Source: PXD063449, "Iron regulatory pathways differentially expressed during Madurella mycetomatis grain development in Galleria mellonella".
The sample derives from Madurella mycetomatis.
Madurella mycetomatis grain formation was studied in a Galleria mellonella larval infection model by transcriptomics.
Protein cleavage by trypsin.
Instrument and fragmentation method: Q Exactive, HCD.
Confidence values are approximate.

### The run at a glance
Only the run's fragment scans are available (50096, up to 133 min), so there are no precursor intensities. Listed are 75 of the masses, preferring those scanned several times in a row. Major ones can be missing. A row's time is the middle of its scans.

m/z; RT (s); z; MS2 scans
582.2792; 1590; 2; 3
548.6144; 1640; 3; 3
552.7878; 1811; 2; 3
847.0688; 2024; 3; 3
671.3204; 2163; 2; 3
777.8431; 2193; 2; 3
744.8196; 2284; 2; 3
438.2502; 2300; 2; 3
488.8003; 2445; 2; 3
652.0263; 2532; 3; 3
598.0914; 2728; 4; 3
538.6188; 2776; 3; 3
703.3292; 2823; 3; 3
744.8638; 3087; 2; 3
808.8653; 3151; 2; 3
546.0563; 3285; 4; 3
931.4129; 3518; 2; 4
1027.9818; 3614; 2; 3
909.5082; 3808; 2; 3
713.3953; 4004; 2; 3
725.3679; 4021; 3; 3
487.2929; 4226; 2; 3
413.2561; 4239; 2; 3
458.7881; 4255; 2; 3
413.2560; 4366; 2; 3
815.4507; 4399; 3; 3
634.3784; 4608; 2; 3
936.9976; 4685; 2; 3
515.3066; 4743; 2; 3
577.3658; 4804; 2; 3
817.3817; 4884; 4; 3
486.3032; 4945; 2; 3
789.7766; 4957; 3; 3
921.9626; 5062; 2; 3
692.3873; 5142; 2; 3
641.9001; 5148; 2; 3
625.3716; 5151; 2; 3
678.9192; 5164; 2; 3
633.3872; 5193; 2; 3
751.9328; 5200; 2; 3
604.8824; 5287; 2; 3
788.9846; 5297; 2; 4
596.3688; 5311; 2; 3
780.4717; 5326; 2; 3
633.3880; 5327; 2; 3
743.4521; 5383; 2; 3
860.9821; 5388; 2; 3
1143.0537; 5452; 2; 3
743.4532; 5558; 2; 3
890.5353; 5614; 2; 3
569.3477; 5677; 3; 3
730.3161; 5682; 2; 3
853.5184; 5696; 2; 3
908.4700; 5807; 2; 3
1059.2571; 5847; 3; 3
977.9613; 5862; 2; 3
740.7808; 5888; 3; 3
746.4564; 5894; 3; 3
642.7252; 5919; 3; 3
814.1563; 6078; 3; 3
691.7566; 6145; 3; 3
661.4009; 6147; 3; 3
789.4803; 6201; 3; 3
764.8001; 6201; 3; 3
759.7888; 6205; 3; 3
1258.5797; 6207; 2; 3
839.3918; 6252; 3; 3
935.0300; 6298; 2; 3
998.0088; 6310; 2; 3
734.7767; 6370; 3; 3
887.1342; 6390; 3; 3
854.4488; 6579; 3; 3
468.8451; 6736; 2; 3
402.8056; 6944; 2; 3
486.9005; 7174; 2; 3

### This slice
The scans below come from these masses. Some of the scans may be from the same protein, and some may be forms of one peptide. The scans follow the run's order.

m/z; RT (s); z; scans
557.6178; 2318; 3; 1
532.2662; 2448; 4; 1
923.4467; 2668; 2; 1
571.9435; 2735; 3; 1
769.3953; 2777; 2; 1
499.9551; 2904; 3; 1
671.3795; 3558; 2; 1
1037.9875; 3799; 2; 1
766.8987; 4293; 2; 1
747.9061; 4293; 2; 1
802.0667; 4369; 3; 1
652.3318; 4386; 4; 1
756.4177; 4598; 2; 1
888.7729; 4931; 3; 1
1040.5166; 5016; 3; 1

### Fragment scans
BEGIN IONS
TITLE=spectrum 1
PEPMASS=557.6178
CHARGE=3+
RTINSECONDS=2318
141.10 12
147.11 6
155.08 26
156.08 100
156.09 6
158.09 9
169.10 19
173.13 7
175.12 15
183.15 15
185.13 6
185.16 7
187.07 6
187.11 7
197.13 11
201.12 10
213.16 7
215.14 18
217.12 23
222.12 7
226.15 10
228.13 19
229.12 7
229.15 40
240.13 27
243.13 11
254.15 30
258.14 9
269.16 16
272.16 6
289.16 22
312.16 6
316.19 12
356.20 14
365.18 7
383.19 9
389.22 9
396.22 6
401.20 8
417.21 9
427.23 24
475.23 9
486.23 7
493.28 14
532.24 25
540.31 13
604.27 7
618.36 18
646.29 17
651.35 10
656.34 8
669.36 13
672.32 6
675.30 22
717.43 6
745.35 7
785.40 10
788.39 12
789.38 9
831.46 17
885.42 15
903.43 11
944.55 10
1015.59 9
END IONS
Ranked matches:
1. DLKGEEIPLAEADGGR via the M+1 peak - 99%
Interpreted peaks: y1+ = 175.12 | y3+ = 289.16 | y5+ = 475.23 | y6+ = 604.27 | y7+ = 675.30 | y8+ = 788.39 | b2+ = 229.12 | b6+ = 672.32 | b7+ = 785.40 | y1-NH3+ = 158.09 | b4-H2O+ = 396.22 | a2+ = 201.12

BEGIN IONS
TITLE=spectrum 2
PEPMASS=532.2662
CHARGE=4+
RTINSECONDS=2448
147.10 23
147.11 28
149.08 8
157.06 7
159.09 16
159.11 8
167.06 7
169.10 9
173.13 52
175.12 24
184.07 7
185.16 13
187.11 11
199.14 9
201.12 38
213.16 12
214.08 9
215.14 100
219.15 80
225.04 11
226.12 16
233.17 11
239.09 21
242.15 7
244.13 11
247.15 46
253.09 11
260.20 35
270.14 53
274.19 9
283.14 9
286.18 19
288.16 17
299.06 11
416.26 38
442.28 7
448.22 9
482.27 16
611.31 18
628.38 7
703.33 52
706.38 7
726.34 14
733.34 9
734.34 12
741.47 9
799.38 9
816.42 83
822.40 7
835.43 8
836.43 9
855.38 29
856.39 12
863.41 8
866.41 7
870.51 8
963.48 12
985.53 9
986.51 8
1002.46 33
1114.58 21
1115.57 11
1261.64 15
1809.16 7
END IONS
Ranked matches:
1. GGSSIYGDKFEDEIRPDLK - 90%
Interpreted peaks: y1+ = 147.11 | y2+ = 260.20 | y5+ = 628.38 | y6+ = 741.47 | y7+ = 870.51 | y8+ = 985.53 | y9+ = 1114.58 | y10+ = 1261.64 | b3-H2O+ = 184.07

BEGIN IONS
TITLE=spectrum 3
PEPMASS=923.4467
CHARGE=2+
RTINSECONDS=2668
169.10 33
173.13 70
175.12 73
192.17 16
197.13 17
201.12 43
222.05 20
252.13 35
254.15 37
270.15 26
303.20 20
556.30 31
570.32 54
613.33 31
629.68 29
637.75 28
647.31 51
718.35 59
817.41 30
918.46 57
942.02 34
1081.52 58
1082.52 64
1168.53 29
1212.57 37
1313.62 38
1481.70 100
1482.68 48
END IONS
Ranked matches:
1. TVYPATMYTVAGTQADR via the M+1 peak - 99%
Interpreted peaks: y1+ = 175.12 | y6+ = 647.31 | y7+ = 718.35 | y8+ = 817.41 | y9+ = 918.46 | y10+ = 1081.52 | y11+ = 1212.57 | y12+ = 1313.62 | y14+ = 1481.70 | b2+ = 201.12 | a2+ = 173.13 | internal-PA = 169.10 | internal-PAT-H2O = 252.13 | internal-PAT = 270.15 | y10+ isotope = 1082.52

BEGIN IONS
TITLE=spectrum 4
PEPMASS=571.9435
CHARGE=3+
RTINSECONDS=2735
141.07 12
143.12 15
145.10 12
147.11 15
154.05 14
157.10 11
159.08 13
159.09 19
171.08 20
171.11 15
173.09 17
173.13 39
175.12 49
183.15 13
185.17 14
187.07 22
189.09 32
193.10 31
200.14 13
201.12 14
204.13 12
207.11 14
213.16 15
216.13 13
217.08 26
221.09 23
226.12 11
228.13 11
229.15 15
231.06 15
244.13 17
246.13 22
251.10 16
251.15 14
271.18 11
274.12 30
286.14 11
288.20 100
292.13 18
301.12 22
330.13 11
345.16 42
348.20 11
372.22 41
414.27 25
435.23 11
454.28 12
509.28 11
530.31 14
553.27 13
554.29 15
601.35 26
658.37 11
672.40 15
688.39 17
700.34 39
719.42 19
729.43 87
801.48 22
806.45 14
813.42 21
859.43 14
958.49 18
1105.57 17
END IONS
Ranked matches:
1. SEGYAVDWSPLHPAGK - 99%
Interpreted peaks: y1+ = 147.11 | y2+ = 204.13 | y4+ = 372.22 | y5+ = 509.28 | y7+ = 719.42 | y8+ = 806.45 | y10++ = 554.29 | b2+ = 217.08 | a2+ = 189.09 | immonium W = 159.09

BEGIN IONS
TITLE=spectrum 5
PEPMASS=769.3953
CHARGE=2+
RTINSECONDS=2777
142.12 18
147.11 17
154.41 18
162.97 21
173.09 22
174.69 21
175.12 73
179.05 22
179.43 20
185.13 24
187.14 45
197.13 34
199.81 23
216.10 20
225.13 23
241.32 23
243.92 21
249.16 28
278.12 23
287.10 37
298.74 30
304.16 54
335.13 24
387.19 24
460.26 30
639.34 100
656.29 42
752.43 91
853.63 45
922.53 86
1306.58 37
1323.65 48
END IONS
Ranked matches:
1. LTGDNDGLIYVTTR - 90%
Interpreted peaks: y1+ = 175.12 | y5+ = 639.34 | y6+ = 752.43 | y8+ = 922.53 | y12+ = 1323.65 | b4+ = 387.19 | b2-H2O+ = 197.13 | a2+ = 187.14 | internal-GDN = 287.10

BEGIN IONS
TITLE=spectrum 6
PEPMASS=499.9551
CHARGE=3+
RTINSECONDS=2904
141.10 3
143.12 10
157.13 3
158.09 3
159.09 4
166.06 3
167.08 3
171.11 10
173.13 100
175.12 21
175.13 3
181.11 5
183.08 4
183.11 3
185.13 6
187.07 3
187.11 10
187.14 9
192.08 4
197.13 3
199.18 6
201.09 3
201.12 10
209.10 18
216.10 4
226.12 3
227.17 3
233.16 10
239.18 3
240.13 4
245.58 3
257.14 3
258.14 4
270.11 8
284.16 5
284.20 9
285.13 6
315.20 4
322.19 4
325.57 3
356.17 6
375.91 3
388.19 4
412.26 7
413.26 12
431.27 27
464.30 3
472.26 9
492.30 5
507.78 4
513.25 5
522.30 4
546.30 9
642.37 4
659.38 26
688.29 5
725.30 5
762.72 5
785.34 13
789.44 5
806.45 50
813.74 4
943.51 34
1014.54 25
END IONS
Ranked matches:
1. SIGLIAHFLDQKR - 99%
Interpreted peaks: y1+ = 175.12 | y3+ = 431.27 | y4+ = 546.30 | y5+ = 659.38 | y6+ = 806.45 | y7+ = 943.51 | y7++ = 472.26 | y8+ = 1014.54 | y8++ = 507.78 | b2+ = 201.12 | b3+ = 258.14 | y1-NH3+ = 158.09 | y3-H2O+ = 413.26 | y5-NH3+ = 642.37 | y6-NH3+ = 789.44 | b2-H2O+ = 183.11 | b3-H2O+ = 240.13 | a2+ = 173.13 | internal-IG-CO = 143.12 | internal-IA-CO = 157.13 | internal-IG = 171.11 | internal-AH-CO = 181.11 | internal-IA = 185.13 | internal-LI-CO = 199.18 | internal-AH = 209.10 | internal-LI = 227.17 | internal-HF-CO = 257.14 | internal-IGL = 284.20 | internal-HF = 285.13 | internal-IAH = 322.19 | internal-AHF = 356.17

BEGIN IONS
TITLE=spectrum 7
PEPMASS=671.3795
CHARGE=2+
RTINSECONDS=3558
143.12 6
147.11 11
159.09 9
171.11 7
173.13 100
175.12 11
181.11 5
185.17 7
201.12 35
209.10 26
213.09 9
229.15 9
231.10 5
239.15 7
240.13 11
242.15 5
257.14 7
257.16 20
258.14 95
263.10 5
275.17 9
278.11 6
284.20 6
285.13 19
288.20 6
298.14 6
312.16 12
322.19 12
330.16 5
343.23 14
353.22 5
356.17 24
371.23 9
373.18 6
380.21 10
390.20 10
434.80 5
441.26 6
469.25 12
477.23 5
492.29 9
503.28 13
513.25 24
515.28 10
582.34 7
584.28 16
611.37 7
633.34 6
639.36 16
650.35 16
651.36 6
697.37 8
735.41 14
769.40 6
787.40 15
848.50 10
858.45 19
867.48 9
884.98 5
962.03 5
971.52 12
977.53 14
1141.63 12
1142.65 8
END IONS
Relative to scan 6, the neutral mass is about 156.10 Da lighter. The peaks in common include that scan's b2+ and b3+. Moved by the same mass: that scan's y3+ to 275.17 (y2+ here), y4+ to 390.20 (y3+ here), y5+ to 503.28 (y4+ here), y6+ to 650.35 (y5+ here), y7+ to 787.40 (y6+ here).
Ranked matches:
1. SIGLIAHFLDQK - 99%
Interpreted peaks: y1+ = 147.11 | y2+ = 275.17 | y3+ = 390.20 | y4+ = 503.28 | y5+ = 650.35 | y6+ = 787.40 | y7+ = 858.45 | y8+ = 971.52 | y10+ = 1141.63 | b2+ = 201.12 | b3+ = 258.14 | b4+ = 371.23 | y2-H2O+ = 257.16 | y3-NH3+ = 373.18 | y6-H2O+ = 769.40 | b3-H2O+ = 240.13 | b4-H2O+ = 353.22 | a2+ = 173.13 | a4+ = 343.23 | internal-IG-CO = 143.12 | internal-IG = 171.11 | internal-AH-CO = 181.11 | internal-AH = 209.10 | internal-HF-CO = 257.14 | internal-IGL = 284.20 | internal-HF = 285.13 | internal-IAH = 322.19 | internal-AHF = 356.17 | internal-IAHF = 469.25 | internal-HFLD = 513.25

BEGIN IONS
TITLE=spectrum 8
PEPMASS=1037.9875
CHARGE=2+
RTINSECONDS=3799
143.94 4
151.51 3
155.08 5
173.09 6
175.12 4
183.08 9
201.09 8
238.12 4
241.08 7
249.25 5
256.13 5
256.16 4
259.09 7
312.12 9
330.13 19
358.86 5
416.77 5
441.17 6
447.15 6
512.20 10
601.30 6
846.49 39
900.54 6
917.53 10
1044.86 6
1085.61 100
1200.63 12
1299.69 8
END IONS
Ranked matches:
1. EAEEAMDVDPAAPGTFIVGR - 90%
Interpreted peaks: y1+ = 175.12 | y8+ = 846.49 | y9+ = 917.53 | y11+ = 1085.61 | y12+ = 1200.63 | y13+ = 1299.69 | b2+ = 201.09 | b3+ = 330.13 | b2-H2O+ = 183.08 | b3-H2O+ = 312.12 | b4-H2O+ = 441.17 | b5-H2O+ = 512.20 | a2+ = 173.09 | internal-PG = 155.08 | internal-PGT-H2O = 238.12 | internal-EE-H2O = 241.08 | internal-PGT = 256.13 | internal-EE = 259.09 | internal-EAMD = 447.15

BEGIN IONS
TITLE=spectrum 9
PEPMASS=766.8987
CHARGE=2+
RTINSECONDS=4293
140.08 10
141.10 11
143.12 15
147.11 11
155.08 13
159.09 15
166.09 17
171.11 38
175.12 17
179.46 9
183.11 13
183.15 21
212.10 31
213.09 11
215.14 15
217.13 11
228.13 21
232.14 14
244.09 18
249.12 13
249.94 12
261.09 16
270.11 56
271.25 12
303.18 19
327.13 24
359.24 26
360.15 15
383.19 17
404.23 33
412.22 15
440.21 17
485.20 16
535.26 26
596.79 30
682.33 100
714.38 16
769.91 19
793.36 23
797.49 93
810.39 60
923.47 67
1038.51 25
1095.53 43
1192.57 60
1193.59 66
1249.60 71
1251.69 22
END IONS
Ranked matches:
1. GLLGPGDLQFMTAGR - 99%
Interpreted peaks: y1+ = 175.12 | y2+ = 232.14 | y3+ = 303.18 | y4+ = 404.23 | y5+ = 535.26 | y6+ = 682.33 | y7+ = 810.39 | y8+ = 923.47 | y9+ = 1038.51 | y10+ = 1095.53 | y11+ = 1192.57 | y11++ = 596.79 | y12+ = 1249.60 | b2+ = 171.11 | y7-NH3+ = 793.36 | a2+ = 143.12 | internal-GP = 155.08 | internal-GPG = 212.10 | internal-PGD = 270.11 | internal-GPGD = 327.13 | internal-PGDL = 383.19

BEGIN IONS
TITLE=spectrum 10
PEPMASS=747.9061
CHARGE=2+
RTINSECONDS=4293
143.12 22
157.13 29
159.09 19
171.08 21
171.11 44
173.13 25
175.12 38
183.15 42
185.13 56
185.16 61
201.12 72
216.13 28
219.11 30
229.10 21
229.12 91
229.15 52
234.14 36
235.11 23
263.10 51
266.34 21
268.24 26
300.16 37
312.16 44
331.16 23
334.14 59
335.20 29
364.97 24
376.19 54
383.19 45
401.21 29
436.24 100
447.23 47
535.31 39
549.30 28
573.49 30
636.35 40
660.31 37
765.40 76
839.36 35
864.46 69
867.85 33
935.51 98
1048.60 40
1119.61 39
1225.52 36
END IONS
Ranked matches:
1. LDFALAVETVTTSK - 99%
Interpreted peaks: y2+ = 234.14 | y3+ = 335.20 | y4+ = 436.24 | y5+ = 535.31 | y6+ = 636.35 | y7+ = 765.40 | y8+ = 864.46 | y9+ = 935.51 | y10+ = 1048.60 | y11+ = 1119.61 | b2+ = 229.12 | b3+ = 376.19 | b4+ = 447.23 | y2-H2O+ = 216.13 | a2+ = 201.12 | internal-AV-CO = 143.12 | internal-AL-CO = 157.13 | internal-AV = 171.11 | internal-AL = 185.13 | internal-FA = 219.11 | internal-DF-CO = 235.11 | internal-DF = 263.10 | internal-AVE = 300.16 | internal-DFA = 334.14

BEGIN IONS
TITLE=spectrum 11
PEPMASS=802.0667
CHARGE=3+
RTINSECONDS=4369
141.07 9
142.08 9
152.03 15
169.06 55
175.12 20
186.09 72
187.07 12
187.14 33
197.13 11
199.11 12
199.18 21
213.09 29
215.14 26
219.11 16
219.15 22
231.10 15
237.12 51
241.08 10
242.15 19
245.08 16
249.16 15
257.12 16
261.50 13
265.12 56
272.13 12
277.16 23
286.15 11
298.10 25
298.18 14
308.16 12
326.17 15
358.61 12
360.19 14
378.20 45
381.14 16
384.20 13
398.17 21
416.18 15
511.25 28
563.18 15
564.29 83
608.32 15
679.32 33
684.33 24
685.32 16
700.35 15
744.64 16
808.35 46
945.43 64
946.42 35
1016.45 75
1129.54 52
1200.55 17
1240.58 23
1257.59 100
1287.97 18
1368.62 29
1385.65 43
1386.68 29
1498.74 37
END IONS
Ranked matches:
1. GQETITYLLQGAIAHEDFAGNR - 99%
Interpreted peaks: y1+ = 175.12 | y5+ = 564.29 | y6+ = 679.32 | y7+ = 808.35 | y8+ = 945.43 | y9+ = 1016.45 | y10+ = 1129.54 | y12+ = 1257.59 | y13+ = 1385.65 | y14+ = 1498.74 | b2+ = 186.09 | b4+ = 416.18 | y2-NH3+ = 272.13 | y12-NH3+ = 1240.58 | y13-NH3+ = 1368.62 | y13-H2O++ = 684.33 | b2-NH3+ = 169.06 | b3-NH3+ = 298.10 | b4-H2O+ = 398.17 | b5-H2O+ = 511.25 | internal-TI-CO = 187.14 | internal-TI-H2O = 197.13 | internal-ET-H2O = 213.09 | internal-TI = 215.14 | internal-FA = 219.11 | internal-ET = 231.10 | internal-TY-CO = 237.12 | internal-LQ = 242.15 | internal-ED = 245.08 | internal-YL-CO = 249.16 | internal-QGA = 257.12 | internal-TY = 265.12 | internal-YL = 277.16 | internal-ITY-H2O = 360.19 | internal-ITY = 378.20

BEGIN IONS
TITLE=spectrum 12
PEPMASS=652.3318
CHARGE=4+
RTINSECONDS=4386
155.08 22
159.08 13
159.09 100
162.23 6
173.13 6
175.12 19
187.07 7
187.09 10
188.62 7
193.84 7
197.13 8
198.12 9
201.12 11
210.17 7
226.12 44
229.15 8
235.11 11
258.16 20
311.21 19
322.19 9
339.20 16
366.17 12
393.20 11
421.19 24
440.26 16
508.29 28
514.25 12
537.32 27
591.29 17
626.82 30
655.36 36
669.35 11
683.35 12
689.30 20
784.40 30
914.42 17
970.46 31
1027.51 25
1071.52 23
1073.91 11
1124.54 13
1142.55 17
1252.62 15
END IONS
Ranked matches:
1. EVHWHPQIPGALVATGEEFSVFR - 99%
Interpreted peaks: y1+ = 175.12 | y2+ = 322.19 | y4+ = 508.29 | y5+ = 655.36 | y6+ = 784.40 | y8+ = 970.46 | y9+ = 1071.52 | y10+ = 1142.55 | b3+ = 366.17 | b5+ = 689.30 | b7+ = 914.42 | b8+ = 1027.51 | b8++ = 514.25 | b9+ = 1124.54 | b10++ = 591.29 | b11+ = 1252.62 | b11++ = 626.82 | b12++ = 683.35 | a2+ = 201.12 | internal-PG = 155.08 | internal-GE = 187.07 | internal-PQ-CO = 198.12 | internal-PQ = 226.12 | internal-FS = 235.11 | internal-PQI = 339.20 | immonium W = 159.09

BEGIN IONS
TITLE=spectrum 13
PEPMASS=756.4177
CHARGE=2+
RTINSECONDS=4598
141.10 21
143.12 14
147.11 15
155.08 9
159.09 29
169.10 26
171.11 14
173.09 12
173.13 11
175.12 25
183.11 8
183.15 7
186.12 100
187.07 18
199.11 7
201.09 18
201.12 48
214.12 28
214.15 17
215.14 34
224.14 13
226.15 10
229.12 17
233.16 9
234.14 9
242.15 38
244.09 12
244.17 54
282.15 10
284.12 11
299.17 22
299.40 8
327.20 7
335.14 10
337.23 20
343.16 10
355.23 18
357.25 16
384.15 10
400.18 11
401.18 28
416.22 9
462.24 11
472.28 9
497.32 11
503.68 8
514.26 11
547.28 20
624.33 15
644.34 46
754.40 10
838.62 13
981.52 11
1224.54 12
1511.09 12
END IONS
Ranked matches:
1. NVEGLQLWVDLPK via the M+1 peak - 99%
Interpreted peaks: y1+ = 147.11 | y2+ = 244.17 | y3+ = 357.25 | y4+ = 472.28 | b2+ = 214.12 | b3+ = 343.16 | b4+ = 400.18 | b7+ = 754.40 | y2-H2O+ = 226.15 | a2+ = 186.12 | internal-GLQ = 299.17 | internal-LQL = 355.23 | internal-WVD = 401.18 | internal-LWVD = 514.26 | immonium W = 159.09

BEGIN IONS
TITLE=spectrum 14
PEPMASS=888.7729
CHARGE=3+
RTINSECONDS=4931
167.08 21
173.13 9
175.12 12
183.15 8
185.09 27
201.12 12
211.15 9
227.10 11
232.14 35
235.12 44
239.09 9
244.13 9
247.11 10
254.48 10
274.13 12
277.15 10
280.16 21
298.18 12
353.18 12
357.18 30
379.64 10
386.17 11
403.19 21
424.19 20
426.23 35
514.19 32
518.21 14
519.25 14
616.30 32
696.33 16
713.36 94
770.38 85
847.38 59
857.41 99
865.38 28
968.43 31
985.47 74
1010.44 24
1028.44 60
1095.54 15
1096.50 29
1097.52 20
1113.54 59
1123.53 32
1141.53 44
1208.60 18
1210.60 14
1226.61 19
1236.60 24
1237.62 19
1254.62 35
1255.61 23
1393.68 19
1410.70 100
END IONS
Ranked matches:
1. HPWDDITYLLPSLQQSGPPGTEGR - 99%
Interpreted peaks: y1+ = 175.12 | y2+ = 232.14 | y5+ = 519.25 | y6+ = 616.30 | y7+ = 713.36 | y7++ = 357.18 | y8+ = 770.38 | y9+ = 857.41 | y10+ = 985.47 | y11+ = 1113.54 | y12+ = 1226.61 | y14+ = 1410.70 | b2+ = 235.12 | b7+ = 865.38 | b8+ = 1028.44 | b9+ = 1141.53 | b10+ = 1254.62 | y7-NH3+ = 696.33 | y10-NH3+ = 968.43 | y11-H2O+ = 1095.54 | y11-NH3+ = 1096.50 | y12-H2O+ = 1208.60 | y14-NH3+ = 1393.68 | y23-NH3++ = 1255.61 | b3-H2O+ = 403.19 | b4-H2O+ = 518.21 | b7-H2O+ = 847.38 | b7-H2O++ = 424.19 | b8-H2O+ = 1010.44 | b9-H2O+ = 1123.53 | b10-H2O+ = 1236.60 | internal-PS-H2O = 167.08 | internal-SL-CO = 173.13 | internal-LP-CO = 183.15 | internal-PS = 185.09 | internal-SL = 201.12 | internal-LP = 211.15 | internal-YL = 277.15 | internal-LPS-H2O = 280.16 | internal-LPS = 298.18 | internal-PPGT = 353.18 | internal-PSLQ = 426.23 | internal-PWDD = 514.19

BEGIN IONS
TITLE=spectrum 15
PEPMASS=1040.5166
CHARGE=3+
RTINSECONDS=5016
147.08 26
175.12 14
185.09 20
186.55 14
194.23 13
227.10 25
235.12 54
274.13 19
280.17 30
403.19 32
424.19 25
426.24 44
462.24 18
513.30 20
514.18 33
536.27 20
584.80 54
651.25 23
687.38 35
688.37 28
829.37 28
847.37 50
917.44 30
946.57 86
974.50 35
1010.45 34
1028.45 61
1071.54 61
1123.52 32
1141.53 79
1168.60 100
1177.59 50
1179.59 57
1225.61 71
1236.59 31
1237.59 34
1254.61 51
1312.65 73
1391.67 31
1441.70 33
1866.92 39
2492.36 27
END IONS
Compared with scan 14, the neutral mass is about 455.23 Da heavier. The peaks in common include scan 14's b2+, b8+, b9+ and b10+. Moved by the same mass, divided by the ion's charge: that scan's y2+ to 687.38 (y6+ here), y6+ to 1071.54 (y10+ here), y7+ to 1168.60 (y11+ here), y7++ to 584.80 (y11++ here), y8+ to 1225.61 (y12+ here).
Ranked matches:
1. HPWDDITYLLPSLQQSGPPGTEGRVEVQ - 90%
Interpreted peaks: y1+ = 147.08 | y6+ = 687.38 | y10+ = 1071.54 | y10++ = 536.27 | y11+ = 1168.60 | y11++ = 584.80 | y12+ = 1225.61 | y13+ = 1312.65 | b2+ = 235.12 | b5+ = 651.25 | b8+ = 1028.45 | b9+ = 1141.53 | b10+ = 1254.61 | b3-H2O+ = 403.19 | b7-H2O+ = 847.37 | b7-H2O++ = 424.19 | b8-H2O+ = 1010.45 | b9-H2O+ = 1123.52 | internal-PS = 185.09 | internal-PSLQ = 426.24

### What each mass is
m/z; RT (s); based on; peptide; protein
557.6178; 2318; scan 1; DLKGEEIPLAEADGGR via the M+1 peak; Pirin-like protein (A0A175WF35)
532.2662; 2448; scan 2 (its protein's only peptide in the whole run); GGSSIYGDKFEDEIRPDLK; Peptidyl-prolyl cis-trans isomerase (A0A175W9V1) (rests on one peptide)
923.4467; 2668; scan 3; TVYPATMYTVAGTQADR via the M+1 peak; Ribosome assembly protein rrb1 (A0A175WHD9)
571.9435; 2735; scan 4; SEGYAVDWSPLHPAGK; Ribosome assembly protein rrb1 (A0A175WHD9)
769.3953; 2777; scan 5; LTGDNDGLIYVTTR; Ribosome assembly protein rrb1 (A0A175WHD9)
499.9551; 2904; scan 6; SIGLIAHFLDQKR; ATP citrate synthase (A0A175W850)
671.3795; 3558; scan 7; SIGLIAHFLDQK; ATP citrate synthase (A0A175W850)
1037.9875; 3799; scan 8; EAEEAMDVDPAAPGTFIVGR; Ribosome assembly protein rrb1 (A0A175WHD9)
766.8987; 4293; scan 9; GLLGPGDLQFMTAGR; Pirin-like protein (A0A175WF35)
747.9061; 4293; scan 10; LDFALAVETVTTSK; ATP citrate synthase (A0A175W850)
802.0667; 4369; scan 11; GQETITYLLQGAIAHEDFAGNR; Pirin-like protein (A0A175WF35)
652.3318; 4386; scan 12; EVHWHPQIPGALVATGEEFSVFR; Ribosome assembly protein rrb1 (A0A175WHD9)
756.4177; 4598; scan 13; NVEGLQLWVDLPK via the M+1 peak; Pirin-like protein (A0A175WF35)
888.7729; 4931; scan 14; HPWDDITYLLPSLQQSGPPGTEGR; ATP citrate synthase (A0A175W850)
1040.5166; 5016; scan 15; HPWDDITYLLPSLQQSGPPGTEGRVEVQ; ATP citrate synthase (A0A175W850)

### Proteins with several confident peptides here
- Scans 1, 9, 11 and 13: 4 peptides of Pirin-like protein (MMYC01_201976, A0A175WF35). These scans cover residues 60-96, 113-125 and 136-151 of its 304 residues.
- Scans 3, 4, 5, 8 and 12: 5 peptides of Ribosome assembly protein rrb1 (MMYC01_200429, A0A175WHD9). These scans cover residues 64-83, 126-142, 259-274, 276-289 and 471-493 of its 497 residues.
- Scans 6, 7, 10, 14 and 15: 5 peptides of ATP citrate synthase (MMYC01_202379, A0A175W850). These scans cover residues 554-567, 616-628 and 636-663 of its 664 residues.